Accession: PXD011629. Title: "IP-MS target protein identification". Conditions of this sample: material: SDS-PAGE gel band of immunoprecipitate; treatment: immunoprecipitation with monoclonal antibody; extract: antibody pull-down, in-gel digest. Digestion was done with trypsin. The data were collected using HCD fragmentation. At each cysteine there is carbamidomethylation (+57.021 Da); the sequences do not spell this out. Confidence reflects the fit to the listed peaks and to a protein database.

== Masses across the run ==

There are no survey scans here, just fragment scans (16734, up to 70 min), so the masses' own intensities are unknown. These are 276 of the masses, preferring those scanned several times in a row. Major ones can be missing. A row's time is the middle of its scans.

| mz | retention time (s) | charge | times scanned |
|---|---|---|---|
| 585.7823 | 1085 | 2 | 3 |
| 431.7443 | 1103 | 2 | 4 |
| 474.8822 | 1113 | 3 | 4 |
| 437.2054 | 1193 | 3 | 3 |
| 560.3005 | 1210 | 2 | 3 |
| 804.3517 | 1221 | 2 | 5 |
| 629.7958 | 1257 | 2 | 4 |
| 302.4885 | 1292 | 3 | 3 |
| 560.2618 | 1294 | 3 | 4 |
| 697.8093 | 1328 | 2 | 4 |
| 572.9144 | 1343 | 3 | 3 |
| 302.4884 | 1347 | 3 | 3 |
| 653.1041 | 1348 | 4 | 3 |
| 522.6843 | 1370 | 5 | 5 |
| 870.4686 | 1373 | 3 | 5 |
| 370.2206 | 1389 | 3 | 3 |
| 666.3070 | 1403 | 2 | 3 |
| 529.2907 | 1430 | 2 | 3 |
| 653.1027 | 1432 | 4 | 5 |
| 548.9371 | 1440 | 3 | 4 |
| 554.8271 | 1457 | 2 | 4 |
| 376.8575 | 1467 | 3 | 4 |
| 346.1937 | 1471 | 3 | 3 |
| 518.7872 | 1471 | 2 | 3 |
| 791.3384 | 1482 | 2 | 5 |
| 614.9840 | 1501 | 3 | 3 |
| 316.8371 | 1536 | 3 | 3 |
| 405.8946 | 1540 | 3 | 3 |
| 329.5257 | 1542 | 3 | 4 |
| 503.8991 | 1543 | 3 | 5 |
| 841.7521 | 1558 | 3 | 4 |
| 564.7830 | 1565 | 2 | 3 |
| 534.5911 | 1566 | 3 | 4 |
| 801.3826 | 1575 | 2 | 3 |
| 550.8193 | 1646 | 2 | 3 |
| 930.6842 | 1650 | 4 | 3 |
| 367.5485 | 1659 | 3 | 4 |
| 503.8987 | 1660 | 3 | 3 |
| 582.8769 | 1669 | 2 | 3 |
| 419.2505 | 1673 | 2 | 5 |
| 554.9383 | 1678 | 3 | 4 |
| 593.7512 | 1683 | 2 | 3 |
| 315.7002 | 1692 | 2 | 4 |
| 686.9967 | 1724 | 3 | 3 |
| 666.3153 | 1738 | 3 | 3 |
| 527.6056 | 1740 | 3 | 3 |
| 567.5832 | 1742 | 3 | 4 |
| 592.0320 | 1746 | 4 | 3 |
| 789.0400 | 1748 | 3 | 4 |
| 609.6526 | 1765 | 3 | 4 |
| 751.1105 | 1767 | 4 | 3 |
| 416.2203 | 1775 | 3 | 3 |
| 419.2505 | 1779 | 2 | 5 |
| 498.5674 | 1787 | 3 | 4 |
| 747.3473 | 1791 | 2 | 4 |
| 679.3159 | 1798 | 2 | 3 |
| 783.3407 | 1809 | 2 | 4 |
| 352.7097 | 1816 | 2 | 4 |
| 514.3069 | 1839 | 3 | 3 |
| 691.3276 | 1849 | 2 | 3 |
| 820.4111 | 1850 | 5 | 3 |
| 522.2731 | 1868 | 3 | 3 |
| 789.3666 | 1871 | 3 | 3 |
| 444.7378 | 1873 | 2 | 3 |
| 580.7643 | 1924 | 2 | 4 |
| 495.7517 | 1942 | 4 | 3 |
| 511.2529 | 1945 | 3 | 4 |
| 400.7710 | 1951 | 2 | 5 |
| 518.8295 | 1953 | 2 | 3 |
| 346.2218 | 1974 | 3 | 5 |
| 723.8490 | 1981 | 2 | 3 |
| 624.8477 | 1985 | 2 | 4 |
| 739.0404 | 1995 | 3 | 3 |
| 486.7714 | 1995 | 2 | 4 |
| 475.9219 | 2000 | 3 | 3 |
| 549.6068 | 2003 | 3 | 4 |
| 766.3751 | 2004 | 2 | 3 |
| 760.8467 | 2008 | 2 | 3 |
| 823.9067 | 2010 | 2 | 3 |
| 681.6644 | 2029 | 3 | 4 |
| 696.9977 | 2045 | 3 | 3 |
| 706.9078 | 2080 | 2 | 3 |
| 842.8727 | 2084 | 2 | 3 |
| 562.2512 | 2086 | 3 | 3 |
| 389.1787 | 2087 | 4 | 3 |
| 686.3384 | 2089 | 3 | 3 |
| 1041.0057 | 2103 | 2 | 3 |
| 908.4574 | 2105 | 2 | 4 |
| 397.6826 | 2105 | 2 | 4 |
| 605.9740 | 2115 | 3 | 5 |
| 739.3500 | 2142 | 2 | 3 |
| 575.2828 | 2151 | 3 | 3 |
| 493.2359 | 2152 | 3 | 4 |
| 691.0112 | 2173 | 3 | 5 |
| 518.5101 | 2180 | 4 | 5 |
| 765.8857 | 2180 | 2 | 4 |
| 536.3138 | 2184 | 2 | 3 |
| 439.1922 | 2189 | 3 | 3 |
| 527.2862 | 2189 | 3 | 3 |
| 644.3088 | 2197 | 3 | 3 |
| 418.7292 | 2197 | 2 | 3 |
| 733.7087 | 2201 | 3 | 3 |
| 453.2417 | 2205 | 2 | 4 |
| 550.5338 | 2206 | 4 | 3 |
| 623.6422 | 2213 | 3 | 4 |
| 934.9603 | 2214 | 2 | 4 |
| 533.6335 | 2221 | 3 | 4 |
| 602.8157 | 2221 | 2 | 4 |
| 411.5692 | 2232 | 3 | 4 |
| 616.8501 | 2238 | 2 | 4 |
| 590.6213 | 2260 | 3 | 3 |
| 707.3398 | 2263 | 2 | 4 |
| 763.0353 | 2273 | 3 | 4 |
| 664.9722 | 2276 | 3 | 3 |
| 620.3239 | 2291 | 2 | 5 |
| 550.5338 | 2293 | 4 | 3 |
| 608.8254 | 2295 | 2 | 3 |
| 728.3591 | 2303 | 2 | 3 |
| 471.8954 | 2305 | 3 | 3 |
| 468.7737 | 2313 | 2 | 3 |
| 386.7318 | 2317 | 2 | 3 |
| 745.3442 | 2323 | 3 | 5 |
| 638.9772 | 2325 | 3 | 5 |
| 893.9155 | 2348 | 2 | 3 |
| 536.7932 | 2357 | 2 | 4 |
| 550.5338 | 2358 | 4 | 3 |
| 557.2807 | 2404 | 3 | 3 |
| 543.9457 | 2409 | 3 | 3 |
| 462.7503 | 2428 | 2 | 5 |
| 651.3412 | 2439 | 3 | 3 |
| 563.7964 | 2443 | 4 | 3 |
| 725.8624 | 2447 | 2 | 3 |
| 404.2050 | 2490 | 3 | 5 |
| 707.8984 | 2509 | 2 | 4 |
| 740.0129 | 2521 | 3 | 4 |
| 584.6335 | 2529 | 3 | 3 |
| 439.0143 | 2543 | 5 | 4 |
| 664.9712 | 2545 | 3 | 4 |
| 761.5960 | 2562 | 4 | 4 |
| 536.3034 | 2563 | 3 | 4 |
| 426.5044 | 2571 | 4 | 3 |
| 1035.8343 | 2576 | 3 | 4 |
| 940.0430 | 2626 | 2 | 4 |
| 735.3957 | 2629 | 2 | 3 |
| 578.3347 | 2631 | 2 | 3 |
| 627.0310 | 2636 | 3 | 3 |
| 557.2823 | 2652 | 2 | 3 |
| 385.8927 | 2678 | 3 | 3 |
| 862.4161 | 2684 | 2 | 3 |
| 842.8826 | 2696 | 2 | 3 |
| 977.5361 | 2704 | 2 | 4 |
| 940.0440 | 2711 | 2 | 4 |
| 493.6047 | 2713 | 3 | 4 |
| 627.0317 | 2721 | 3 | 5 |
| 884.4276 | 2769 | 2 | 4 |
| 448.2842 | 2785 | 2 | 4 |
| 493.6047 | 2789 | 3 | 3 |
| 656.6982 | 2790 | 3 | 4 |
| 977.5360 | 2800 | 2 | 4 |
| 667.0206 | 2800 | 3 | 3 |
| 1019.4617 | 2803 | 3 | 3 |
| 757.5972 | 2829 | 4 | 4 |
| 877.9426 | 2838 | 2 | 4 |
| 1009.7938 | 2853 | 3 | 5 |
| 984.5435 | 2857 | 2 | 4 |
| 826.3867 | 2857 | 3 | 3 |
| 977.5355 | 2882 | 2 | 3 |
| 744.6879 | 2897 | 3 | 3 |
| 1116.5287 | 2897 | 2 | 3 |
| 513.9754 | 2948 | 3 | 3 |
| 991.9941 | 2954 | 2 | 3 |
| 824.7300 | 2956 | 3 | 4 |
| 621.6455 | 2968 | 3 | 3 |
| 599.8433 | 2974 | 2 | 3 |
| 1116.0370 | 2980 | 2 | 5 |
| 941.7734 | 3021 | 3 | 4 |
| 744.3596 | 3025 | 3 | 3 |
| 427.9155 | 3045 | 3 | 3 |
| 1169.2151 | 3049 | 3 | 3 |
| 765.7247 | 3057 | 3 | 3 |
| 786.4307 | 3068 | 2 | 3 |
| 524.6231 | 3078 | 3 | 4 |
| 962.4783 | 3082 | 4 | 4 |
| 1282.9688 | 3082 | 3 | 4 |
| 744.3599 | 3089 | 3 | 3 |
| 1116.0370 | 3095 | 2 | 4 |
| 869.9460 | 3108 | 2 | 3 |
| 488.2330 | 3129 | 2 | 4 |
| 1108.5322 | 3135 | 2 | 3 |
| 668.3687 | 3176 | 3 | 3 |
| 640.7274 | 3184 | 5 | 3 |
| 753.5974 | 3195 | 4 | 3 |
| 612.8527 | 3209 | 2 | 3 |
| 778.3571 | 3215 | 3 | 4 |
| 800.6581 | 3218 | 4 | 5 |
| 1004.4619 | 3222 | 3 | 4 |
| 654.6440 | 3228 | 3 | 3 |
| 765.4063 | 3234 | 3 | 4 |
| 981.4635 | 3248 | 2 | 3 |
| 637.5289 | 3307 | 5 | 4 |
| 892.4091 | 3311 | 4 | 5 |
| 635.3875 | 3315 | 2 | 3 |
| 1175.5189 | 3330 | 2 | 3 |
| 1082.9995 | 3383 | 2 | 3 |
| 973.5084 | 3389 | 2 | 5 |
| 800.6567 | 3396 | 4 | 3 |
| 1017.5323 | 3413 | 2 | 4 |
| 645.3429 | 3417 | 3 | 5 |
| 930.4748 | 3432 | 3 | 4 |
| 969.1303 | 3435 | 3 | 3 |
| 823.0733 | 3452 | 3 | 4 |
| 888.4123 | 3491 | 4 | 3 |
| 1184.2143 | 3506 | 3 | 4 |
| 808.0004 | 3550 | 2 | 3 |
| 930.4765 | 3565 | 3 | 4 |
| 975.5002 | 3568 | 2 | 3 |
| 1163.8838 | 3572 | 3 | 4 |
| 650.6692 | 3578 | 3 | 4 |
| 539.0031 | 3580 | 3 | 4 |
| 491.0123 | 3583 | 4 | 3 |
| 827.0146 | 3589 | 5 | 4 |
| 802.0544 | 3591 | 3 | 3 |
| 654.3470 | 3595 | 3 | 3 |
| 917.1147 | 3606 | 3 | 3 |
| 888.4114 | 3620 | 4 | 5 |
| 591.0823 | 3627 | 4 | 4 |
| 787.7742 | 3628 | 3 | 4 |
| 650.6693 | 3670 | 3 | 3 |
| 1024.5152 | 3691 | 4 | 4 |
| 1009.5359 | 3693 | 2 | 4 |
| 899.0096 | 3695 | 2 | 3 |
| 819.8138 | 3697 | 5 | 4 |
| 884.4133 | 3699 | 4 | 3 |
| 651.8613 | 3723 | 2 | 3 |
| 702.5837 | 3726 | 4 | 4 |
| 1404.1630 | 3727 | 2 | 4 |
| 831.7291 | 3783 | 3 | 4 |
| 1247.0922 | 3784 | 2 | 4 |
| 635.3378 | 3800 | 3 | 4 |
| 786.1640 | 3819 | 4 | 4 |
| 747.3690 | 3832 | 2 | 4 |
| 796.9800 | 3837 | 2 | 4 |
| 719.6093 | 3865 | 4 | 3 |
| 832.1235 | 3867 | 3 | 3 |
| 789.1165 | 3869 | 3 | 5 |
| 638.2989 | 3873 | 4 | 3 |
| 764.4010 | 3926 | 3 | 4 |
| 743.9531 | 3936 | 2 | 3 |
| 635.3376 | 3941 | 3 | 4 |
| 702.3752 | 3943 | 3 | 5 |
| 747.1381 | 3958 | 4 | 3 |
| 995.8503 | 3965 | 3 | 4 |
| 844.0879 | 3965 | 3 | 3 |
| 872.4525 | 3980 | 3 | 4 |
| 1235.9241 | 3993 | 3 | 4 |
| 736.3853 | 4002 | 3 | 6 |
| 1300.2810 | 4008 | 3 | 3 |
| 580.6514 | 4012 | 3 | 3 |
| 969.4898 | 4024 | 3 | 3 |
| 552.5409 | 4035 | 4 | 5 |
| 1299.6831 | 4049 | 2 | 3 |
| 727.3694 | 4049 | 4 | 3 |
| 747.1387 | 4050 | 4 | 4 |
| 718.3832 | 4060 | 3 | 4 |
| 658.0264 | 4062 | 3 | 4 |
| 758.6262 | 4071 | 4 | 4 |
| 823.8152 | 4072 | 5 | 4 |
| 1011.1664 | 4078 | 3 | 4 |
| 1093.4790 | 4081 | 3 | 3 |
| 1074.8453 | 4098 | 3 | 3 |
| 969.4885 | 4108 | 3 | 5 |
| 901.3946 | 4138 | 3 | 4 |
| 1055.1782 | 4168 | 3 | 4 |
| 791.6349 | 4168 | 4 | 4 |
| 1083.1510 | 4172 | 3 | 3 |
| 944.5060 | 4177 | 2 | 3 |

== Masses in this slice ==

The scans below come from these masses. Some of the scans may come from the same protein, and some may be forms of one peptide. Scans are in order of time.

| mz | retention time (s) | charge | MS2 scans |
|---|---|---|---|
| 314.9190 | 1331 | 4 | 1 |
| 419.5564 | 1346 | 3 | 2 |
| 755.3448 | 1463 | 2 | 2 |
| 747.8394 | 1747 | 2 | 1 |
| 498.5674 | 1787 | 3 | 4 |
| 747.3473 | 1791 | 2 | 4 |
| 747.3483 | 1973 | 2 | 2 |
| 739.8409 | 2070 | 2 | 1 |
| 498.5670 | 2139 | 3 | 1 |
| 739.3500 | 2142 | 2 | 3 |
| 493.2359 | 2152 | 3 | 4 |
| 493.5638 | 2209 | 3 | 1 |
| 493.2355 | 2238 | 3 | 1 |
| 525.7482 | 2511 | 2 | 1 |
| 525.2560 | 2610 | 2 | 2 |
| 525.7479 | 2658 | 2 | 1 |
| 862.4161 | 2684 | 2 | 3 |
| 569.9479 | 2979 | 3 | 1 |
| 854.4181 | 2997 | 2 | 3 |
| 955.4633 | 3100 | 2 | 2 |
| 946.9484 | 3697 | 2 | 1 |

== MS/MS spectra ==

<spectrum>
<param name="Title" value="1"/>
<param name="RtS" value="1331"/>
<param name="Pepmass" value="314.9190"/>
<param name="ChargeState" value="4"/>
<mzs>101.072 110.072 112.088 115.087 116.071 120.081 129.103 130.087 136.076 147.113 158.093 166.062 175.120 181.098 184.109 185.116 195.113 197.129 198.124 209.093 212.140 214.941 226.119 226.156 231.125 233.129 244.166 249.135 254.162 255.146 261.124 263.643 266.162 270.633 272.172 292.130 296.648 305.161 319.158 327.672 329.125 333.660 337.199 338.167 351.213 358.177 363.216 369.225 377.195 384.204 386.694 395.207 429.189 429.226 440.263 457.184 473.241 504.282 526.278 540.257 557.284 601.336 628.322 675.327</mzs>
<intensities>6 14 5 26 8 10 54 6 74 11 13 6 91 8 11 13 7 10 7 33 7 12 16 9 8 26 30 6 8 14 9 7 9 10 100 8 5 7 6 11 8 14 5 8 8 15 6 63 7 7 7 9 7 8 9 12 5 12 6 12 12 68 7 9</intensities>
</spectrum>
Best match: KHYQPYAPPR (prob. 99%)
Protein: T-cell-specific surface glycoprotein CD28 (CD28, P10747, Homo sapiens)
Peak annotations:
- Q immonium, 101.072
- H immonium, 110.072
- R-NH3 immonium, 112.088
- Y immonium, 136.076
- y1-NH3, 158.093
- y1, 175.120
- y3^2, 185.116
- int PP, 195.113
- int QP-CO, 198.124
- int QP, 226.119
- int PY-CO, 233.129
- b2-NH3, 249.135
- y2-H2O, 254.162
- y2-NH3, 255.146
- int PY, 261.124
- b2, 266.162
- b4-NH3^2, 270.633
- y2, 272.172
- int YQ, 292.130
- b5-NH3^2, 319.158
- b5^2, 327.672
- y3-H2O, 351.213
- y3, 369.225
- int HYQ, 429.189
- b3, 429.226
- y4, 440.263
- b4-NH3, 540.257
- b4, 557.284

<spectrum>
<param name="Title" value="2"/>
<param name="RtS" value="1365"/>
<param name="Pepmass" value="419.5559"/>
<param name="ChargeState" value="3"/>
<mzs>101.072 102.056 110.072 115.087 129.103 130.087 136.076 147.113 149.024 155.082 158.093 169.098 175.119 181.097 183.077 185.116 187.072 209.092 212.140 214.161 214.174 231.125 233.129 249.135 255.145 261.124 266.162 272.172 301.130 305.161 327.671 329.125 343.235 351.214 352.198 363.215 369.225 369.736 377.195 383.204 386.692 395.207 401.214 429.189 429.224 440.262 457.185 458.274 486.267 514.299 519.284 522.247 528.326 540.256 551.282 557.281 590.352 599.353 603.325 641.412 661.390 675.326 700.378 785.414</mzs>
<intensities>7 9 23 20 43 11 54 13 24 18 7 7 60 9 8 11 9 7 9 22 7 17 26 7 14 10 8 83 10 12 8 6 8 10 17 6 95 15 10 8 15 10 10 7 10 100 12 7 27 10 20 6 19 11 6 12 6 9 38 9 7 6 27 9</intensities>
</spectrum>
Same neutral mass as scan 1, in a different charge state. Shared peaks include that scan's b3, b4, b5^2, y1, y2, y3, y3^2 and y4.
Best match: KHYQPYAPPR (prob. 99%)
Protein: T-cell-specific surface glycoprotein CD28 (CD28, P10747, Homo sapiens)
Peak annotations:
- Q immonium, 101.072
- H immonium, 110.072
- Y immonium, 136.076
- y1-NH3, 158.093
- int AP, 169.098
- y1, 175.119
- y3^2, 185.116
- int PY-CO, 233.129
- b2-NH3, 249.135
- y2-NH3, 255.145
- int PY, 261.124
- b2, 266.162
- y2, 272.172
- int HY, 301.130
- b5^2, 327.671
- y3-H2O, 351.214
- y3-NH3, 352.198
- y3, 369.225
- int HYQ, 429.189
- b3, 429.224
- y4, 440.262
- b4-NH3, 540.256
- b4, 557.281
- y5, 603.325
- y6, 700.378

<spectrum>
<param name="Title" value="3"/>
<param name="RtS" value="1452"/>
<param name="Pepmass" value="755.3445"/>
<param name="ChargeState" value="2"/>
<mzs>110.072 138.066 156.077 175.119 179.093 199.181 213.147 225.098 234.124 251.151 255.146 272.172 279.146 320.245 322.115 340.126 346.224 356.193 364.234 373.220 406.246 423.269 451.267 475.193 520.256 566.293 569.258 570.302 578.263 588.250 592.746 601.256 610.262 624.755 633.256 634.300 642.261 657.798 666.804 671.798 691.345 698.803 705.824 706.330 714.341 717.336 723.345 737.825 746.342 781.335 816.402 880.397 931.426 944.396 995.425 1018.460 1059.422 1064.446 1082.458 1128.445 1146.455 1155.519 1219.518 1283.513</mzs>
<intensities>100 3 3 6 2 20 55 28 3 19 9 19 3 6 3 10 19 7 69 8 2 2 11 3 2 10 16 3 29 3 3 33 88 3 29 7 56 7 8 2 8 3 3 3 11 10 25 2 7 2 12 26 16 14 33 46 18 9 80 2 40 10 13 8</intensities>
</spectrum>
Best match: LLHSDYM(+15.99)NM(+15.99)TPR (prob. 99%)
Protein: T-cell-specific surface glycoprotein CD28 (CD28, P10747, Homo sapiens)
Peak annotations:
- H immonium, 110.072
- y1, 175.119
- a2, 199.181
- int HS, 225.098
- int LH, 251.151
- y2-NH3, 255.146
- y2, 272.172
- int HSD-H2O, 322.115
- int HSD, 340.126
- b3-H2O, 346.224
- y3-NH3, 356.193
- b3, 364.234
- y3, 373.220
- a4, 423.269
- b4, 451.267
- y4, 520.256
- b5, 566.293
- y5-CH4SO, 570.302
- y10-CH4SO^2, 610.262
- y10-H2O^2, 633.256
- y5, 634.300
- y10^2, 642.261
- y11-CH4SO^2, 666.804
- y11^2, 698.803
- y6-CH4SO, 717.336
- prec-CH4SO^2, 723.345
- prec-H2O^2, 746.342
- y6, 781.335
- y7-CH4SO, 880.397
- y7, 944.396
- y8-CH4SO, 995.425
- y8, 1059.422
- y9-CH4SO, 1082.458
- y9-H2O, 1128.445
- y9, 1146.455
- y10-CH4SO, 1219.518
- y10, 1283.513

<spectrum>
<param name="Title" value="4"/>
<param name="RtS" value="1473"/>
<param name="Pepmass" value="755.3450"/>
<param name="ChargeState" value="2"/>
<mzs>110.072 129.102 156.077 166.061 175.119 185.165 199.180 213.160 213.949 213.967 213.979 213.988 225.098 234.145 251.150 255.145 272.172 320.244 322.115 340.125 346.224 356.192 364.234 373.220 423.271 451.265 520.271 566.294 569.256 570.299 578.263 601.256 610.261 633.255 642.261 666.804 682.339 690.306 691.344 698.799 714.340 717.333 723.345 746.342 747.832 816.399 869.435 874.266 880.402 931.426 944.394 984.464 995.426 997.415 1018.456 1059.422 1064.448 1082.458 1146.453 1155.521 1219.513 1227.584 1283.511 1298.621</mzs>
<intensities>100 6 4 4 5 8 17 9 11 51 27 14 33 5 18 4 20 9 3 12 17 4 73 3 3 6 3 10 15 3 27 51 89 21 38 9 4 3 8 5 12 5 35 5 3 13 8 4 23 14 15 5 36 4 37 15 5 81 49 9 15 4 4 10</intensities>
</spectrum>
The same precursor as scan 3 and at about the same time. Recurring here: that scan's y2, y3, y7, y8, y9, y10, y10^2 and y11^2.
Best match: LLHSDYM(+15.99)NM(+15.99)TPR (prob. 99%)
Protein: T-cell-specific surface glycoprotein CD28 (CD28, P10747, Homo sapiens)
Peak annotations:
- H immonium, 110.072
- y1, 175.119
- a2, 199.180
- y2-NH3, 255.145
- y2, 272.172
- int HSD-H2O, 322.115
- int HSD, 340.125
- b3-H2O, 346.224
- y3-NH3, 356.192
- b3, 364.234
- y3, 373.220
- a4, 423.271
- b4, 451.265
- b5, 566.294
- y5-CH4SO, 570.299
- y10-CH4SO^2, 610.261
- y10-H2O^2, 633.255
- y10^2, 642.261
- y11-CH4SO^2, 666.804
- y11^2, 698.799
- y6-CH4SO, 717.333
- prec-CH4SO^2, 723.345
- prec-H2O^2, 746.342
- y7-CH4SO, 880.402
- y7, 944.394
- y8-CH4SO, 995.426
- y8, 1059.422
- y9-CH4SO, 1082.458
- y9, 1146.453
- y10-CH4SO, 1219.513
- y10, 1283.511

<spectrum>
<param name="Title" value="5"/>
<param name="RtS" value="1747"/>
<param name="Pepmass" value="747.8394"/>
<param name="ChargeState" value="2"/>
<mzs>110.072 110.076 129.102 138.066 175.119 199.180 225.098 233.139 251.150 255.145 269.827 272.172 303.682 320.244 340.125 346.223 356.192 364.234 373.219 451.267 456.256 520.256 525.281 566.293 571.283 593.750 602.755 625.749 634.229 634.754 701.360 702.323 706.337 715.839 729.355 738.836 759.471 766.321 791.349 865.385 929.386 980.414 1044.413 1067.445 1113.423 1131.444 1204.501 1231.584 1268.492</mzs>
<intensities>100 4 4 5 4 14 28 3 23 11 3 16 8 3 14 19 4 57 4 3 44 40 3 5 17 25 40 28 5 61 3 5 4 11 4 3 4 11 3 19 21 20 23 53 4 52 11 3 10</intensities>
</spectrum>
Compared with scan 3, this peptide measures about 15.01 Da lighter. Shared peaks include scan 3's b3, b4, b5, y1, y2, y3 and y4. Shifted by that mass: that scan's y6 to 766.321, y7 to 929.386, y8 to 1044.413, y9 to 1131.444, y10 to 1268.492.
Best match: LLHSDYMN(+0.98)M(+15.99)TPR (prob. 95%)
Protein: T-cell-specific surface glycoprotein CD28 (CD28, P10747, Homo sapiens)
Peak annotations:
- H immonium, 110.072
- y1, 175.119
- a2, 199.180
- int HS, 225.098
- int LH, 251.150
- y2-NH3, 255.145
- y2, 272.172
- int HSD, 340.125
- b3-H2O, 346.223
- y3-NH3, 356.192
- b3, 364.234
- y3, 373.219
- b4, 451.267
- y4-CH4SO, 456.256
- y4, 520.256
- b5, 566.293
- y5-CH4SO, 571.283
- y10-CH4SO^2, 602.755
- y10-H2O^2, 625.749
- y10^2, 634.754
- a6, 701.360
- y6-CH4SO, 702.323
- prec-CH4SO^2, 715.839
- b6, 729.355
- prec-H2O^2, 738.836
- y6, 766.321
- y7-CH4SO, 865.385
- y7, 929.386
- y8-CH4SO, 980.414
- y8, 1044.413
- y9-CH4SO, 1067.445
- y9, 1131.444
- y10-CH4SO, 1204.501
- y10, 1268.492

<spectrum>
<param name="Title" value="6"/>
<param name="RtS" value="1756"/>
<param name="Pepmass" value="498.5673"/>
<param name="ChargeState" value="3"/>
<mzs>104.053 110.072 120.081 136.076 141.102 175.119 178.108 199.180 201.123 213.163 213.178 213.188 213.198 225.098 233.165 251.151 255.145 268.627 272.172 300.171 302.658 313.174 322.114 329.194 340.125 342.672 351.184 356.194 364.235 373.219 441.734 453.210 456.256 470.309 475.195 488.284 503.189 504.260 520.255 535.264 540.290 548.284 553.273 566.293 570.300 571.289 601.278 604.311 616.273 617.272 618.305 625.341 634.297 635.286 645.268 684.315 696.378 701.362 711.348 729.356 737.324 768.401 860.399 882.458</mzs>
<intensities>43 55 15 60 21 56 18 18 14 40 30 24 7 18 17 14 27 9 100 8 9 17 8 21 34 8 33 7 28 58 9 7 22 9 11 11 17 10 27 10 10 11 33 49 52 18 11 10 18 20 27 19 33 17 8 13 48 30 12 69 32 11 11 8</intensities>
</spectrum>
Compared with scan 3, this peptide measures about 15.99 Da lighter. Recurring here: scan 3's b3, b5, y1, y2, y3, y4 and y5.
Best match: LLHSDYMNM(+15.99)TPR (prob. 85%); else LLHSDYM(+15.99)NMTPR (prob. 15%)
The peaks do not settle the modification site.
Protein: T-cell-specific surface glycoprotein CD28 (CD28, P10747, Homo sapiens)
Peak annotations under the best match:
- M immonium, 104.053
- H immonium, 110.072
- Y immonium, 136.076
- y1, 175.119
- y3-H2O^2, 178.108
- a2, 199.180
- int HS, 225.098
- int LH, 251.151
- y2-NH3, 255.145
- y2, 272.172
- int HSD-H2O, 322.114
- int HSD, 340.125
- y3-NH3, 356.194
- b3, 364.235
- y3, 373.219
- int LHSD, 453.210
- y4-CH4SO, 456.256
- int HSDY, 503.189
- y4, 520.255
- b5-H2O, 548.284
- b5, 566.293
- y5-CH4SO, 570.300
- y5-NH3, 617.272
- y5, 634.297
- a6, 701.362
- b6-H2O, 711.348
- b6, 729.356
- b7, 860.399

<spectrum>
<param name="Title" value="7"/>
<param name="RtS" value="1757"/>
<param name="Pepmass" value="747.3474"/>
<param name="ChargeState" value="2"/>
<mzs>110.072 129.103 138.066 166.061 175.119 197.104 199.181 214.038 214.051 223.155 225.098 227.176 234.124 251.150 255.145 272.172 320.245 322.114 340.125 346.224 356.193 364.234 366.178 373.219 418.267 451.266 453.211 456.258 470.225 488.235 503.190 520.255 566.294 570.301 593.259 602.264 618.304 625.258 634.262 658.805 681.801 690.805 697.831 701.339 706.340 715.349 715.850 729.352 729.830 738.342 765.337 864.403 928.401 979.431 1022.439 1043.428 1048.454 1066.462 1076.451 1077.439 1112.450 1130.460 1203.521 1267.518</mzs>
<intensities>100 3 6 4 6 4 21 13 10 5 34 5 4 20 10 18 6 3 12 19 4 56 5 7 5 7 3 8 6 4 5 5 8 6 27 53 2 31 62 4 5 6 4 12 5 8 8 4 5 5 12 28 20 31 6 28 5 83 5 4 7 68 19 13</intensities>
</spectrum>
Same neutral mass as scan 6, at another charge and at about the same time. A modification may sit on another residue here, which would move the fragments between the two sites. Shared peaks include that scan's b3, b5, b6, y1, y2 and y3.
Best match: LLHSDYM(+15.99)NMTPR (prob. 50%); else LLHSDYMNM(+15.99)TPR (prob. 45%)
The peaks do not settle the modification site.
Protein: T-cell-specific surface glycoprotein CD28 (CD28, P10747, Homo sapiens)
Peak annotations under the best match:
- H immonium, 110.072
- y1, 175.119
- int HS-CO, 197.104
- a2, 199.181
- int LH-CO, 223.155
- int HS, 225.098
- b2, 227.176
- int LH, 251.150
- y2-NH3, 255.145
- y2, 272.172
- int HSD-H2O, 322.114
- int HSD, 340.125
- b3-H2O, 346.224
- y3-NH3, 356.193
- b3, 364.234
- y3, 373.219
- b4, 451.266
- int LHSD, 453.211
- int HSDY, 503.190
- b5, 566.294
- y10-CH4SO^2, 602.264
- y5, 618.304
- y10-H2O^2, 625.258
- y10^2, 634.262
- y11-CH4SO^2, 658.805
- y11-H2O^2, 681.801
- y11^2, 690.805
- y6-CH4SO, 701.339
- prec-CH4SO^2, 715.349
- prec-CH4SO^2 isotope, 715.850
- b6, 729.352
- prec-H2O^2, 738.342
- y6, 765.337
- y7-CH4SO, 864.403
- y7, 928.401
- y8-CH4SO, 979.431
- y8, 1043.428
- y9-CH4SO, 1066.462
- y9-H2O, 1112.450
- y9, 1130.460
- y10-CH4SO, 1203.521
- y10, 1267.518

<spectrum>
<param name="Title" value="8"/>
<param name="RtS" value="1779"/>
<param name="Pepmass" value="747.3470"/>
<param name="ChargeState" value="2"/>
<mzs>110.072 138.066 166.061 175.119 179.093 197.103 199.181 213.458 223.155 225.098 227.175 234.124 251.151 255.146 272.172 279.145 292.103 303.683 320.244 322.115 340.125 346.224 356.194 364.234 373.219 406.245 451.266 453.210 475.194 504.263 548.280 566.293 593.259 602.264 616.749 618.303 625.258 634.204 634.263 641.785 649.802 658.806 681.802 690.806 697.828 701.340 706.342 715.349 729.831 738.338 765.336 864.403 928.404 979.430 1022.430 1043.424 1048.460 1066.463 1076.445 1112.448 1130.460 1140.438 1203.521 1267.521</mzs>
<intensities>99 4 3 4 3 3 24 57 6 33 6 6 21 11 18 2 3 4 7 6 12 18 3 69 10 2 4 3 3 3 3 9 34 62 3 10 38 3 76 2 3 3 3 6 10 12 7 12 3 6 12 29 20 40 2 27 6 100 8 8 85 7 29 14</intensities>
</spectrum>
The same neutral mass as scan 6, in a different charge state and at about the same time. A modification may sit on another residue here, which would move the fragments between the two sites. The peaks in common include that scan's b3, b5, y1, y2 and y3.
Best match: LLHSDYM(+15.99)NMTPR (prob. 99%)
Protein: T-cell-specific surface glycoprotein CD28 (CD28, P10747, Homo sapiens)
Peak annotations:
- H immonium, 110.072
- y1, 175.119
- int HS-CO, 197.103
- a2, 199.181
- int LH-CO, 223.155
- int HS, 225.098
- b2, 227.175
- int LH, 251.151
- y2-NH3, 255.146
- y2, 272.172
- int HSD-H2O, 322.115
- int HSD, 340.125
- b3-H2O, 346.224
- y3-NH3, 356.194
- b3, 364.234
- y3, 373.219
- b4, 451.266
- int LHSD, 453.210
- y4, 504.263
- b5-H2O, 548.280
- b5, 566.293
- y10-CH4SO^2, 602.264
- y5, 618.303
- y10-H2O^2, 625.258
- y10^2, 634.263
- y11-CH4SO^2, 658.806
- y11-H2O^2, 681.802
- y11^2, 690.806
- y6-CH4SO, 701.340
- prec-CH4SO^2, 715.349
- prec-H2O^2, 738.338
- y6, 765.336
- y7-CH4SO, 864.403
- y7, 928.404
- y8-CH4SO, 979.430
- y8, 1043.424
- y9-CH4SO, 1066.463
- y9-H2O, 1112.448
- y9, 1130.460
- y10-CH4SO, 1203.521
- y10, 1267.521

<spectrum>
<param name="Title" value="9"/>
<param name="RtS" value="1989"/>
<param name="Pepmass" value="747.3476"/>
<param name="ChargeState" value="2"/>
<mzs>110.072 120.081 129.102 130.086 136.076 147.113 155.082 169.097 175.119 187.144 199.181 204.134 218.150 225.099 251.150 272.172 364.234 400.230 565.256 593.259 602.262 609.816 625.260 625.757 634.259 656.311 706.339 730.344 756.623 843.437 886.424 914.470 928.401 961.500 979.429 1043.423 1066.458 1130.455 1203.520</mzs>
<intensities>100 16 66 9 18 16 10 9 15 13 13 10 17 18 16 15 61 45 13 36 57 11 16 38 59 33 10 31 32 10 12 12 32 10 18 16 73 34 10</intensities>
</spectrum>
The same neutral mass as scan 6, in a different charge state, but 4 min later. A modification may sit on another residue here, which would move the fragments between the two sites. Shared peaks include that scan's b3, y1 and y2.
Best match: LLHSDYM(+15.99)NMTPR (prob. 55%); else LLHSDYMNM(+15.99)TPR (prob. 45%)
The peaks do not settle the modification site.
Protein: T-cell-specific surface glycoprotein CD28 (CD28, P10747, Homo sapiens)
Peak annotations under the best match:
- H immonium, 110.072
- Y immonium, 136.076
- y1, 175.119
- a2, 199.181
- int HS, 225.099
- int LH, 251.150
- y2, 272.172
- b3, 364.234
- y10-CH4SO^2, 602.262
- y10-H2O^2, 625.260
- y10-NH3^2, 625.757
- y10^2, 634.259
- y7, 928.401
- y8-CH4SO, 979.429
- y8, 1043.423
- y9-CH4SO, 1066.458
- y9, 1130.455
- y10-CH4SO, 1203.520

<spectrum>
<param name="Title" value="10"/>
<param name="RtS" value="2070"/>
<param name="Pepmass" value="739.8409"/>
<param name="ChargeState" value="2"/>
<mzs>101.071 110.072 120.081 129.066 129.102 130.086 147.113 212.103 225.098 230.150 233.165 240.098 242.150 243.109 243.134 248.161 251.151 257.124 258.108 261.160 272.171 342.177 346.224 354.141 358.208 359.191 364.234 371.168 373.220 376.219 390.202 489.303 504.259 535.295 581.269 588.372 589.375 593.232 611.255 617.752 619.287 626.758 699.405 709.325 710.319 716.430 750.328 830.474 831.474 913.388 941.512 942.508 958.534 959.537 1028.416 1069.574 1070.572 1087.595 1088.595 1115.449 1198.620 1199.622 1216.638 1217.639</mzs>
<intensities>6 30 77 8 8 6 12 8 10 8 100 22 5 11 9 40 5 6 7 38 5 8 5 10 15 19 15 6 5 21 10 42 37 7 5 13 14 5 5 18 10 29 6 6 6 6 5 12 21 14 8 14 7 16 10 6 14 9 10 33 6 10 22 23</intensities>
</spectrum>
Against scan 5, this peptide measures about 16.00 Da lighter. Shared peaks include that scan's b3, y2 and y3. Shifted by that mass: scan 5's y4 to 504.259, y6 to 750.328, y7 to 913.388, y8 to 1028.416, y9 to 1115.449.
Best match: LLHSDYMN(+0.98)MTPR (prob. 99%)
Protein: T-cell-specific surface glycoprotein CD28 (CD28, P10747, Homo sapiens)
Peak annotations:
- H immonium, 110.072
- y2, 272.171
- b3-H2O, 346.224
- b3, 364.234
- y3, 373.220
- y4, 504.259
- y10-H2O^2, 617.752
- y5, 619.287
- y10^2, 626.758
- y6, 750.328
- y7, 913.388
- y8, 1028.416
- y9, 1115.449

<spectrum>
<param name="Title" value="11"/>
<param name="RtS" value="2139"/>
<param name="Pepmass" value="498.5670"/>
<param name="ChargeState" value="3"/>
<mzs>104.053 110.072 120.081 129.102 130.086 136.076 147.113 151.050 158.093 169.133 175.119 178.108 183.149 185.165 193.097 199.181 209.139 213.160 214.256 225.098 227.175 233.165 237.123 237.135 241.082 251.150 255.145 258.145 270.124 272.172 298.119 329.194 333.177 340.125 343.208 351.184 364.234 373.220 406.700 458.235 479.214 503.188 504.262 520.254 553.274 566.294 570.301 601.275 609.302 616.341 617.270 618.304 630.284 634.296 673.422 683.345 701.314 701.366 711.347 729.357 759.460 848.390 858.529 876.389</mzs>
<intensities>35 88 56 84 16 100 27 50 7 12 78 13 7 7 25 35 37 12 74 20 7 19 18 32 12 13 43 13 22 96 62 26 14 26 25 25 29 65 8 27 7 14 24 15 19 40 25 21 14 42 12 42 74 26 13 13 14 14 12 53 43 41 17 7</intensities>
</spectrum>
Same neutral mass as scan 8, at another charge, but 6 min later. Shared peaks include scan 8's b2, b3, b5, y1, y2, y3, y4 and y5.
Best match: LLHSDYM(+15.99)NMTPR (prob. 90%); else LLHSDYMNM(+15.99)TPR (prob. 5%)
The peaks do not settle the modification site.
Protein: T-cell-specific surface glycoprotein CD28 (CD28, P10747, Homo sapiens)
Peak annotations under the best match:
- M immonium, 104.053
- H immonium, 110.072
- Y immonium, 136.076
- y1-NH3, 158.093
- y1, 175.119
- y3-H2O^2, 178.108
- a2, 199.181
- int HS, 225.098
- b2, 227.175
- int LH, 251.150
- y2-NH3, 255.145
- y2, 272.172
- int HSD, 340.125
- b3, 364.234
- y3, 373.220
- int HSDY, 503.188
- y4, 504.262
- b5, 566.294
- y5-NH3, 601.275
- y5, 618.304
- a6, 701.366
- b6-H2O, 711.347
- b6, 729.357
- b7, 876.389

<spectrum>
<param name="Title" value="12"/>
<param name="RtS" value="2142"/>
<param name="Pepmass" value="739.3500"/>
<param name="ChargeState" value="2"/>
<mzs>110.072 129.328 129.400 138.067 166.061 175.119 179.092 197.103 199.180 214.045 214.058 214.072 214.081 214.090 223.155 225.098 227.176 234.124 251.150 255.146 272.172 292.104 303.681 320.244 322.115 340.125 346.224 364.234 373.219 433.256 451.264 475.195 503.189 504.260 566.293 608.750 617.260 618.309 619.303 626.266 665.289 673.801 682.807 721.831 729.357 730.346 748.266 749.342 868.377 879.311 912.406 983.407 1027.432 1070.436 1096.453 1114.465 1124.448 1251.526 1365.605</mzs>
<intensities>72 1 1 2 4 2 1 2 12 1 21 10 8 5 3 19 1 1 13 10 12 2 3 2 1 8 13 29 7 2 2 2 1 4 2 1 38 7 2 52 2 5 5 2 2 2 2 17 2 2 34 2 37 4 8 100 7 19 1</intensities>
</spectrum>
Relative to scan 10, this peptide measures about 0.98 Da lighter. Recurring here: scan 10's b3, y2, y3 and y4. Moved by the same mass, divided by the ion's charge: that scan's y6 to 749.342, y7 to 912.406, y8 to 1027.432, y9 to 1114.465, y10^2 to 626.266.
Best match: LLHSDYMNMTPR (prob. 99%)
Protein: T-cell-specific surface glycoprotein CD28 (CD28, P10747, Homo sapiens)
Peak annotations:
- H immonium, 110.072
- y1, 175.119
- int HS-CO, 197.103
- a2, 199.180
- int LH-CO, 223.155
- int HS, 225.098
- b2, 227.176
- int LH, 251.150
- y2-NH3, 255.146
- y2, 272.172
- int HSD-H2O, 322.115
- int HSD, 340.125
- b3-H2O, 346.224
- b3, 364.234
- y3, 373.219
- b4-H2O, 433.256
- b4, 451.264
- int HSDY, 503.189
- y4, 504.260
- b5, 566.293
- y10-H2O^2, 617.260
- y10^2, 626.266
- y11-H2O^2, 673.801
- y11^2, 682.807
- b6, 729.357
- prec-H2O^2, 730.346
- y6, 749.342
- y7, 912.406
- y8, 1027.432
- y9-H2O, 1096.453
- y9, 1114.465
- y10, 1251.526

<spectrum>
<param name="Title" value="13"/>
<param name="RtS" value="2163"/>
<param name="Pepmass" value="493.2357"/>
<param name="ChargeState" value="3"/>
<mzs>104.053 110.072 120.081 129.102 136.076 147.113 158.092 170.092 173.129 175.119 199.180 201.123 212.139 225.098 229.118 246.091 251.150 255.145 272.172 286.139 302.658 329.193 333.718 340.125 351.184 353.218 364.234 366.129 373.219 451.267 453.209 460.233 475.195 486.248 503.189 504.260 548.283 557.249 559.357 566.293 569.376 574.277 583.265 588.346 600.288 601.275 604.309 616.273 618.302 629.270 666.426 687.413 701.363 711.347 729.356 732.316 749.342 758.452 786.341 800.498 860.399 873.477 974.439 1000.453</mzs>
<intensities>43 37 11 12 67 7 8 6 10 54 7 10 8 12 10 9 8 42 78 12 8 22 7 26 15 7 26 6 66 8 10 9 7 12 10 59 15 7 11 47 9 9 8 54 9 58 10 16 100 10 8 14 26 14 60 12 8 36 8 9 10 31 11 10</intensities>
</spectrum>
The same neutral mass as scan 12, at another charge and at about the same time. Shared peaks include scan 12's b4, b5, b6, y1, y2, y3, y4 and y6.
Best match: LLHSDYMNMTPR (prob. 99%)
Protein: T-cell-specific surface glycoprotein CD28 (CD28, P10747, Homo sapiens)
Peak annotations:
- M immonium, 104.053
- H immonium, 110.072
- Y immonium, 136.076
- y1-NH3, 158.092
- y1, 175.119
- a2, 199.180
- int HS, 225.098
- int MN, 246.091
- int LH, 251.150
- y2-NH3, 255.145
- y2, 272.172
- int HSD, 340.125
- b3, 364.234
- int SDY, 366.129
- y3, 373.219
- b4, 451.267
- int LHSD, 453.209
- y4-H2O, 486.248
- int HSDY, 503.189
- y4, 504.260
- b5-H2O, 548.283
- b5, 566.293
- y5-H2O, 600.288
- y5-NH3, 601.275
- y5, 618.302
- a6, 701.363
- b6-H2O, 711.347
- b6, 729.356
- y6-NH3, 732.316
- y6, 749.342
- b7, 860.399
- b8, 974.439

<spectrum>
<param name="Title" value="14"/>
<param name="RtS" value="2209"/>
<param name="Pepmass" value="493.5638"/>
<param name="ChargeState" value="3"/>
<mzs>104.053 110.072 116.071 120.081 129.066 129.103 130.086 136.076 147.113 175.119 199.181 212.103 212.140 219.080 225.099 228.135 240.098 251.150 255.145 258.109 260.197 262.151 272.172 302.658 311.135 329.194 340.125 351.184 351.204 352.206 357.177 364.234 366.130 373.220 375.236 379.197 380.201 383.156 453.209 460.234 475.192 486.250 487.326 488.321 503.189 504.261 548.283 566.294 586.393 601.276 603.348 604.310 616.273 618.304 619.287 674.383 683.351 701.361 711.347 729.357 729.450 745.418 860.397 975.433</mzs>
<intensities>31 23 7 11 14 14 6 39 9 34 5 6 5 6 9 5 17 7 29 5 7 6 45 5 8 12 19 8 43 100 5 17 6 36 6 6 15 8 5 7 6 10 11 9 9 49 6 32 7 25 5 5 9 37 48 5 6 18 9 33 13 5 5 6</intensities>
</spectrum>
Same neutral mass as scan 10, in a different charge state, but 2 min later. Shared peaks include scan 10's b3, y2, y3, y4 and y5.
Best match: LLHSDYMN(+0.98)MTPR (prob. 98%)
Protein: T-cell-specific surface glycoprotein CD28 (CD28, P10747, Homo sapiens)
Peak annotations:
- M immonium, 104.053
- H immonium, 110.072
- Y immonium, 136.076
- y1, 175.119
- a2, 199.181
- int HS, 225.099
- int LH, 251.150
- y2-NH3, 255.145
- y2, 272.172
- int HSD, 340.125
- b3, 364.234
- int SDY, 366.130
- y3, 373.220
- int LHSD, 453.209
- y4-H2O, 486.250
- int HSDY, 503.189
- y4, 504.261
- b5-H2O, 548.283
- b5, 566.294
- y5-H2O, 601.276
- y5, 619.287
- a6, 701.361
- b6-H2O, 711.347
- b6, 729.357
- b7, 860.397
- b8, 975.433

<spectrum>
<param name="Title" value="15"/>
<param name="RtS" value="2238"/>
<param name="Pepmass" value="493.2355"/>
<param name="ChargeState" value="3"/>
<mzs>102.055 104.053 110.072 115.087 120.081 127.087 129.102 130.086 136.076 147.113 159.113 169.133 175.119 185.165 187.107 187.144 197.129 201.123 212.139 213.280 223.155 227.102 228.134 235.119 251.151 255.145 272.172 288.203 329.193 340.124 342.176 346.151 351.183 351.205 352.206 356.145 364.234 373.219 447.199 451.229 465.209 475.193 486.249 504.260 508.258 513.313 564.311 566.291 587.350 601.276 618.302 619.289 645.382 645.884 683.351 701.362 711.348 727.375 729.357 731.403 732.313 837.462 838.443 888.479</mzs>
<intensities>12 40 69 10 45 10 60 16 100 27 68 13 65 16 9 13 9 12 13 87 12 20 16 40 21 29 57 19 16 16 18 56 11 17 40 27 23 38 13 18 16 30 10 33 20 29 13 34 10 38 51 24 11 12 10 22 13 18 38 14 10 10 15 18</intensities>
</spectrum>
Same precursor as scan 13. Recurring here: scan 13's b3, b5, b6, y1, y2, y3, y4 and y5.
Best match: LLHSDYMNMTPR (prob. 99%)
Protein: T-cell-specific surface glycoprotein CD28 (CD28, P10747, Homo sapiens)
Peak annotations:
- M immonium, 104.053
- H immonium, 110.072
- Y immonium, 136.076
- y1, 175.119
- y2-NH3, 255.145
- y2, 272.172
- int HSD, 340.124
- b3, 364.234
- y3, 373.219
- y4-H2O, 486.249
- y4, 504.260
- b5, 566.291
- y5-NH3, 601.276
- y5, 618.302
- a6, 701.362
- b6-H2O, 711.348
- b6, 729.357
- y6-NH3, 732.313

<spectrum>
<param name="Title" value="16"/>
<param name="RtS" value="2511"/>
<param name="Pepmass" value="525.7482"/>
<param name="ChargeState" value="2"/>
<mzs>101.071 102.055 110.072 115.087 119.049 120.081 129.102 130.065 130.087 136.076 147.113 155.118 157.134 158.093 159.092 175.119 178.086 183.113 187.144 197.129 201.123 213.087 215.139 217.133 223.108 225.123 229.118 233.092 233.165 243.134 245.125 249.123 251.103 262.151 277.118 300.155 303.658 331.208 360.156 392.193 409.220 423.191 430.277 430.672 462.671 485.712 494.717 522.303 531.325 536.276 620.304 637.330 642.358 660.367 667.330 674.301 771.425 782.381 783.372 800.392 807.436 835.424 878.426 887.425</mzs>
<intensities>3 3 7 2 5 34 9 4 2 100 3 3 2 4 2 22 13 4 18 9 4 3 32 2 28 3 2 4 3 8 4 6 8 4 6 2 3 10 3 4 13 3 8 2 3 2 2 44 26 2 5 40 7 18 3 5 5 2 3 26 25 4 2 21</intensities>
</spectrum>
Best match: YSYN(+0.98)LFSR (prob. 99%)
Protein: T-cell-specific surface glycoprotein CD28 (CD28, P10747, Homo sapiens)
Peak annotations:
- F immonium, 120.081
- Y immonium, 136.076
- y1-NH3, 158.093
- y1, 175.119
- int N(+0.98)L-CO, 201.123
- a2, 223.108
- int N(+0.98)L, 229.118
- b2-H2O, 233.092
- y2-NH3, 245.125
- b2, 251.103
- y2, 262.151
- y3-NH3, 392.193
- y3, 409.220
- y4, 522.303
- y5-NH3, 620.304
- y5, 637.330
- y6-H2O, 782.381
- y6-NH3, 783.372
- y6, 800.392
- y7, 887.425

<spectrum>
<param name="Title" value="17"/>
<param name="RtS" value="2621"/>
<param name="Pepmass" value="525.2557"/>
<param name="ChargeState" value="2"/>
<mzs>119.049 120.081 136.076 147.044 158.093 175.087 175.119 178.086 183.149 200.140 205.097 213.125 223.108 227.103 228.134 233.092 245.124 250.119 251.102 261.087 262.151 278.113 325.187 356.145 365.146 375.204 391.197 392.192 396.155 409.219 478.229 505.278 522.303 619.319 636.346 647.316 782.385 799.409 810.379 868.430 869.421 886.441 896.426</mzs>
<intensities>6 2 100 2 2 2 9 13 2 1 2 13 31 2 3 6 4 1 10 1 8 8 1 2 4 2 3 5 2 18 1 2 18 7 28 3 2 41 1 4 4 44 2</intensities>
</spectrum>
Compared with scan 16, the neutral mass is about 0.98 Da lighter. Recurring here: scan 16's b2, y1, y2, y3 and y4. Moved by the same mass: that scan's y5 to 636.346, y6 to 799.409, y7 to 886.441.
Best match: YSYNLFSR (prob. 99%)
Protein: T-cell-specific surface glycoprotein CD28 (CD28, P10747, Homo sapiens)
Peak annotations:
- F immonium, 120.081
- Y immonium, 136.076
- y1-NH3, 158.093
- y1, 175.119
- int NL-CO, 200.140
- a2, 223.108
- int NL, 228.134
- b2-H2O, 233.092
- y2-NH3, 245.124
- int YN-CO, 250.119
- b2, 251.102
- y2, 262.151
- int YN, 278.113
- int SYN, 365.146
- int NLF, 375.204
- int YNL, 391.197
- y3-NH3, 392.192
- b3-H2O, 396.155
- y3, 409.219
- int SYNL, 478.229
- y4-NH3, 505.278
- y4, 522.303
- y5-NH3, 619.319
- y5, 636.346
- y6-NH3, 782.385
- y6, 799.409
- y7-H2O, 868.430
- y7-NH3, 869.421
- y7, 886.441

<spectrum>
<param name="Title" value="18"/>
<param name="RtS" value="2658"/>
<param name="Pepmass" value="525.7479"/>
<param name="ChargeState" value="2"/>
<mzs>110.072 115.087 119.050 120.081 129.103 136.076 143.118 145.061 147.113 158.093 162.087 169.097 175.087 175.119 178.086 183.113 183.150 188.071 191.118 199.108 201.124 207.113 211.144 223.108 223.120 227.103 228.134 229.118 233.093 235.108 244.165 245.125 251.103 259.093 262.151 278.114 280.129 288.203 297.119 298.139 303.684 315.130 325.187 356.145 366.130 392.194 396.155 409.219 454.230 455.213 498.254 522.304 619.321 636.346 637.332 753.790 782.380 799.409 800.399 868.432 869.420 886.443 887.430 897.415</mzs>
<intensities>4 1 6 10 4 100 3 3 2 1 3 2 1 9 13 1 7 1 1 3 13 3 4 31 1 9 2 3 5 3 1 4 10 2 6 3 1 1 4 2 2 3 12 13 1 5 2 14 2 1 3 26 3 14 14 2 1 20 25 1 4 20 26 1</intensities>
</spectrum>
Same precursor as scan 16, but 2 min later. Shared peaks include that scan's b2, y1, y2, y3, y4, y5, y6 and y7.
Best match: YSYN(+0.98)LFSR (prob. 95%)
Protein: T-cell-specific surface glycoprotein CD28 (CD28, P10747, Homo sapiens)
Peak annotations:
- F immonium, 120.081
- Y immonium, 136.076
- y1-NH3, 158.093
- y1, 175.119
- int N(+0.98)L-CO, 201.124
- int FS-CO, 207.113
- a2, 223.108
- int N(+0.98)L, 229.118
- b2-H2O, 233.093
- int FS, 235.108
- y2-NH3, 245.125
- b2, 251.103
- y2, 262.151
- int SYN(+0.98), 366.130
- y3-NH3, 392.194
- b3-H2O, 396.155
- y3, 409.219
- y4, 522.304
- y5-H2O, 619.321
- y5, 637.332
- y6-H2O, 782.380
- y6, 800.399
- y7-H2O, 869.420
- y7, 887.430

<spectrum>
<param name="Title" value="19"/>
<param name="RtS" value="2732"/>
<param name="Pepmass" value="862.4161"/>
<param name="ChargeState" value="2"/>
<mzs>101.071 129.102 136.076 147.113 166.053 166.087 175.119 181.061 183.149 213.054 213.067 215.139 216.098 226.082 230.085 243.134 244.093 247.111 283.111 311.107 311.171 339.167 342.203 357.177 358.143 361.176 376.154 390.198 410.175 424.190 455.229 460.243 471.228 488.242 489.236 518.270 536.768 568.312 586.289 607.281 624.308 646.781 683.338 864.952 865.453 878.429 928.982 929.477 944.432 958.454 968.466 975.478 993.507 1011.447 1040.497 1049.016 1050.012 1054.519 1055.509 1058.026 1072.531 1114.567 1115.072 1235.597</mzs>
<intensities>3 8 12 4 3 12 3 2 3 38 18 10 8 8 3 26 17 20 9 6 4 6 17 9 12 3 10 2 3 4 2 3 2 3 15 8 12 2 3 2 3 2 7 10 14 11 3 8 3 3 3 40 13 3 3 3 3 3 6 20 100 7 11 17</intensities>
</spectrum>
Best match: IEVM(+15.99)YPPPYLDNEK (prob. 99%)
Protein: T-cell-specific surface glycoprotein CD28 (CD28, P10747, Homo sapiens)
Peak annotations:
- y1-H2O, 129.102
- Y immonium, 136.076
- y1, 147.113
- a2, 215.139
- int NE-CO, 216.098
- int NE-H2O, 226.082
- b2, 243.134
- int NE, 244.093
- int VM(+15.99), 247.111
- int M(+15.99)Y-CO, 283.111
- int M(+15.99)Y, 311.107
- b3, 342.203
- int EVM(+15.99)-H2O, 358.143
- int EVM(+15.99), 376.154
- y3, 390.198
- int VM(+15.99)Y, 410.175
- int YPPP, 455.229
- b4-H2O, 471.228
- y8^2, 488.242
- b4, 489.236
- y9^2, 536.768
- int PPPYL, 568.312
- int PPYLD, 586.289
- int PPPYLD, 683.338
- y7, 878.429
- y8-NH3, 958.454
- y8, 975.478
- y9-H2O, 1054.519
- y9-NH3, 1055.509
- y9, 1072.531
- y10, 1235.597

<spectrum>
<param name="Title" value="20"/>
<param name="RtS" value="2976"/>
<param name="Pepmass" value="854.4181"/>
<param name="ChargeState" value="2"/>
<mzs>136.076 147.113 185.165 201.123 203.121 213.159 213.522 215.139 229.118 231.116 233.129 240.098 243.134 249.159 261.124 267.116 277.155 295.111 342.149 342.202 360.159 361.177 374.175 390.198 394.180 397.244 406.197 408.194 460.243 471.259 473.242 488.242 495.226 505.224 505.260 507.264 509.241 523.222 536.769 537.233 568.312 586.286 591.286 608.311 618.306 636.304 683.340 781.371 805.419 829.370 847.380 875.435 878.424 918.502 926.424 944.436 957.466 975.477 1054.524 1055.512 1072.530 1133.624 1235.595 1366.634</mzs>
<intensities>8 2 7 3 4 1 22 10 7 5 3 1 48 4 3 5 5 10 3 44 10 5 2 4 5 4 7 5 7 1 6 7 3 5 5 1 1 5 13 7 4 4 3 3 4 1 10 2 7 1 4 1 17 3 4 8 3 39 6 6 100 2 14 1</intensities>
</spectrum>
Compared with scan 19, this peptide measures about 16.00 Da lighter. The peaks in common include scan 19's y1, y3, y7, y8, y8^2, y9, y9^2 and y10. Moved by the same mass: that scan's b4 to 473.242.
Best match: IEVMYPPPYLDNEK (prob. 99%)
Protein: T-cell-specific surface glycoprotein CD28 (CD28, P10747, Homo sapiens)
Peak annotations:
- Y immonium, 136.076
- y1, 147.113
- int EV-CO, 201.123
- int VM-CO, 203.121
- a2, 215.139
- int EV, 229.118
- int VM, 231.116
- int YP-CO, 233.129
- b2, 243.134
- int YL-CO, 249.159
- int YP, 261.124
- int MY-CO, 267.116
- int YL, 277.155
- int MY, 295.111
- int EVM-H2O, 342.149
- b3, 342.202
- int EVM, 360.159
- y3, 390.198
- int VMY, 394.180
- int PPYL, 471.259
- b4, 473.242
- y8^2, 488.242
- y4, 505.224
- int EVMY, 523.222
- y9^2, 536.769
- int PPPYL, 568.312
- int PPYLD, 586.286
- a5, 608.311
- y5, 618.306
- b5, 636.304
- int PPPYLD, 683.340
- y6, 781.371
- y7, 878.424
- y8-H2O, 957.466
- y8, 975.477
- y9-H2O, 1054.524
- y9-NH3, 1055.512
- y9, 1072.530
- y10, 1235.595
- y11, 1366.634

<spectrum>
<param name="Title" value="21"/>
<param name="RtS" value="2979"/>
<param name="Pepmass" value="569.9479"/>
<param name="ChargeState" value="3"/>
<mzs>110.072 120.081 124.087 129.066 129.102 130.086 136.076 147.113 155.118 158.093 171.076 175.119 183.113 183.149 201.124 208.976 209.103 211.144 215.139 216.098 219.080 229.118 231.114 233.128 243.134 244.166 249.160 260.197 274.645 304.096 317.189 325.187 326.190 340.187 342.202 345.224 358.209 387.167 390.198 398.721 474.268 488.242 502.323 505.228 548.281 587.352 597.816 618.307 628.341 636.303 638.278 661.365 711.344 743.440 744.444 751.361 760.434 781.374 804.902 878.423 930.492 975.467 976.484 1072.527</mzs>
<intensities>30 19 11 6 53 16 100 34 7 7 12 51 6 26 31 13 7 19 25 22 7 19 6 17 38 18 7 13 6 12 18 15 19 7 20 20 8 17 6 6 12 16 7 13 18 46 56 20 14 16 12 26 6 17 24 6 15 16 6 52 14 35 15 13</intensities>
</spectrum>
Same neutral mass as scan 20, at another charge and at about the same time. Recurring here: that scan's y3, y4, y5, y6, y7, y8, y8^2 and y9.
Best match: IEVMYPPPYLDNEK (prob. 99%)
Protein: T-cell-specific surface glycoprotein CD28 (CD28, P10747, Homo sapiens)
Peak annotations:
- y1-H2O, 129.102
- y1-NH3, 130.086
- Y immonium, 136.076
- y1, 147.113
- a2, 215.139
- b2, 243.134
- b3, 342.202
- y3, 390.198
- y8^2, 488.242
- y4, 505.228
- y5, 618.307
- b5, 636.303
- y6, 781.374
- y7, 878.423
- y8, 975.467
- y9, 1072.527

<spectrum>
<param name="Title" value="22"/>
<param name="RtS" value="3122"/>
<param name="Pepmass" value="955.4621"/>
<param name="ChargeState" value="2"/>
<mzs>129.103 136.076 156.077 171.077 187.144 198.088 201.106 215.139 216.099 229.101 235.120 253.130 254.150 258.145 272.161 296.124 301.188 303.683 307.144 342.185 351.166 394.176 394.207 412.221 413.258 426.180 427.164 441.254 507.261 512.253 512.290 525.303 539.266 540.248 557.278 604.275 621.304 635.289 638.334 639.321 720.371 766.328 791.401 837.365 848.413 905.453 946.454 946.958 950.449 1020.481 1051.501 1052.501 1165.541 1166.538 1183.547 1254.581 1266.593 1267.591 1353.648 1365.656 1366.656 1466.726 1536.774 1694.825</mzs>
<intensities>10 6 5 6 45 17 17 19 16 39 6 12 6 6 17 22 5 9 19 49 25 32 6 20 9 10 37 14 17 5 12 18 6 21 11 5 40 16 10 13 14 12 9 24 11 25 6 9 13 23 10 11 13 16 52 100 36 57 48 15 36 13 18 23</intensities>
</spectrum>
Best match: QSPMLVAYDNAVNLSCK (prob. 99%)
Protein: T-cell-specific surface glycoprotein CD28 (CD28, P10747, Homo sapiens)
Peak annotations:
- y1-H2O, 129.103
- Y immonium, 136.076
- b2-H2O, 198.088
- int PM-CO, 201.106
- b2, 216.099
- int PM, 229.101
- b3-NH3, 296.124
- y2, 307.144
- int PML, 342.185
- y3, 394.176
- b4-H2O, 426.180
- b4-NH3, 427.164
- int PMLV, 441.254
- y4, 507.261
- int PMLVA, 512.290
- b5-H2O, 539.266
- b5-NH3, 540.248
- b5, 557.278
- y5-NH3, 604.275
- y5, 621.304
- b6-H2O, 638.334
- b6-NH3, 639.321
- y6, 720.371
- y8, 905.453
- prec-H2O^2, 946.454
- prec-NH3^2, 946.958
- y9, 1020.481
- y10-H2O, 1165.541
- y10-H2O isotope, 1166.538
- y10, 1183.547
- y11, 1254.581
- y12, 1353.648
- y13, 1466.726
- y15, 1694.825

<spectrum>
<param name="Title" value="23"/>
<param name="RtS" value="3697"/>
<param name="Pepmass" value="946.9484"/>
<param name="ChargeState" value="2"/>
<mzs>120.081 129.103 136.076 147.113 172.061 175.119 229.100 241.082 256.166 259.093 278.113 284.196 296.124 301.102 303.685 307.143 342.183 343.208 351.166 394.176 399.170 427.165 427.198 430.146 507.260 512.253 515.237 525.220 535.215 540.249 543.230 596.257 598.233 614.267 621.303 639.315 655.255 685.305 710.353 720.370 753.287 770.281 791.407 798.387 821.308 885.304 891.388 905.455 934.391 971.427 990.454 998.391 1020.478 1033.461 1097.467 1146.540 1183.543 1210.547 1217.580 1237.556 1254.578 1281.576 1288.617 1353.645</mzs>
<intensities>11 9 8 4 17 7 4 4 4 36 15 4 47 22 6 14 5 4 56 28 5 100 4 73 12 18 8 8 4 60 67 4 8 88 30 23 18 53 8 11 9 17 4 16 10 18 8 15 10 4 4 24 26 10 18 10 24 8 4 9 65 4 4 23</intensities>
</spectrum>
Relative to scan 22, this peptide measures about 17.03 Da lighter. The peaks in common include scan 22's y4, y5, y6, y8, y9, y10, y11 and y12. Moved by the same mass: that scan's b5 to 540.249.
Best match: (-17.03)-QSPMLVAYDNAVNLSCK (prob. 99%)
Protein: T-cell-specific surface glycoprotein CD28 (CD28, P10747, Homo sapiens)
Peak annotations:
- y1-H2O, 129.103
- Y immonium, 136.076
- y1, 147.113
- int PM, 229.100
- b3-H2O, 278.113
- int LVA, 284.196
- b3, 296.124
- y2, 307.143
- int PML, 342.183
- y3, 394.176
- a4, 399.170
- b4, 427.165
- y4, 507.260
- a5, 512.253
- b5, 540.249
- y5, 621.303
- b6, 639.315
- b7, 710.353
- y6, 720.370
- y7, 791.407
- y8, 905.455
- y9, 1020.478
- y10, 1183.543
- y11-NH3, 1237.556
- y11, 1254.578
- y12, 1353.645

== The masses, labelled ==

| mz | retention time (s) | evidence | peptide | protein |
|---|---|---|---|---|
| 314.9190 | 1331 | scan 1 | KHYQPYAPPR | CD28 |
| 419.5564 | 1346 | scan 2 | KHYQPYAPPR | CD28 |
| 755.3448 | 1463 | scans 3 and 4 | LLHSDYM(+15.99)NM(+15.99)TPR | CD28 |
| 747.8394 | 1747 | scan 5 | LLHSDYMN(+0.98)M(+15.99)TPR | CD28 |
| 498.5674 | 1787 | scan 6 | LLHSDYMNM(+15.99)TPR (site uncertain) | CD28 |
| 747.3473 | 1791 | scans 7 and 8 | LLHSDYM(+15.99)NMTPR | CD28 |
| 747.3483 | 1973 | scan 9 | LLHSDYM(+15.99)NMTPR (site uncertain) | CD28 |
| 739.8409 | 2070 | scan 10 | LLHSDYMN(+0.98)MTPR | CD28 |
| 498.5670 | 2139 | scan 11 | LLHSDYM(+15.99)NMTPR (site uncertain) | CD28 |
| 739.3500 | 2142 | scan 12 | LLHSDYMNMTPR | CD28 |
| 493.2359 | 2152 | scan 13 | LLHSDYMNMTPR | CD28 |
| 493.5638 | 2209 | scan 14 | LLHSDYMN(+0.98)MTPR | CD28 |
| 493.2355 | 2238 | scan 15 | LLHSDYMNMTPR | CD28 |
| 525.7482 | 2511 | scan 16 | YSYN(+0.98)LFSR | CD28 |
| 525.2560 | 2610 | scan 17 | YSYNLFSR | CD28 |
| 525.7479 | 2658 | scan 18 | YSYN(+0.98)LFSR | CD28 |
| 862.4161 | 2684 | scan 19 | IEVM(+15.99)YPPPYLDNEK | CD28 |
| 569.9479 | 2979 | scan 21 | IEVMYPPPYLDNEK | CD28 |
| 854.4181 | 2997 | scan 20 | IEVMYPPPYLDNEK | CD28 |
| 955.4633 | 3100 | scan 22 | QSPMLVAYDNAVNLSCK | CD28 |
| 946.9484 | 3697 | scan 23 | (-17.03)-QSPMLVAYDNAVNLSCK | CD28 |

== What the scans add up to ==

- Scans 1, 2, 3, 4, 5, 6, 7, 8, 9, 10, 11, 12, 13, 14, 15, 16, 17, 18, 19, 20, 21, 22 and 23: 5 peptides of T-cell-specific surface glycoprotein CD28 (CD28, P10747, Homo sapiens). These scans cover residues 25-49, 114-127, 186-197 and 204-213 of its 220 residues.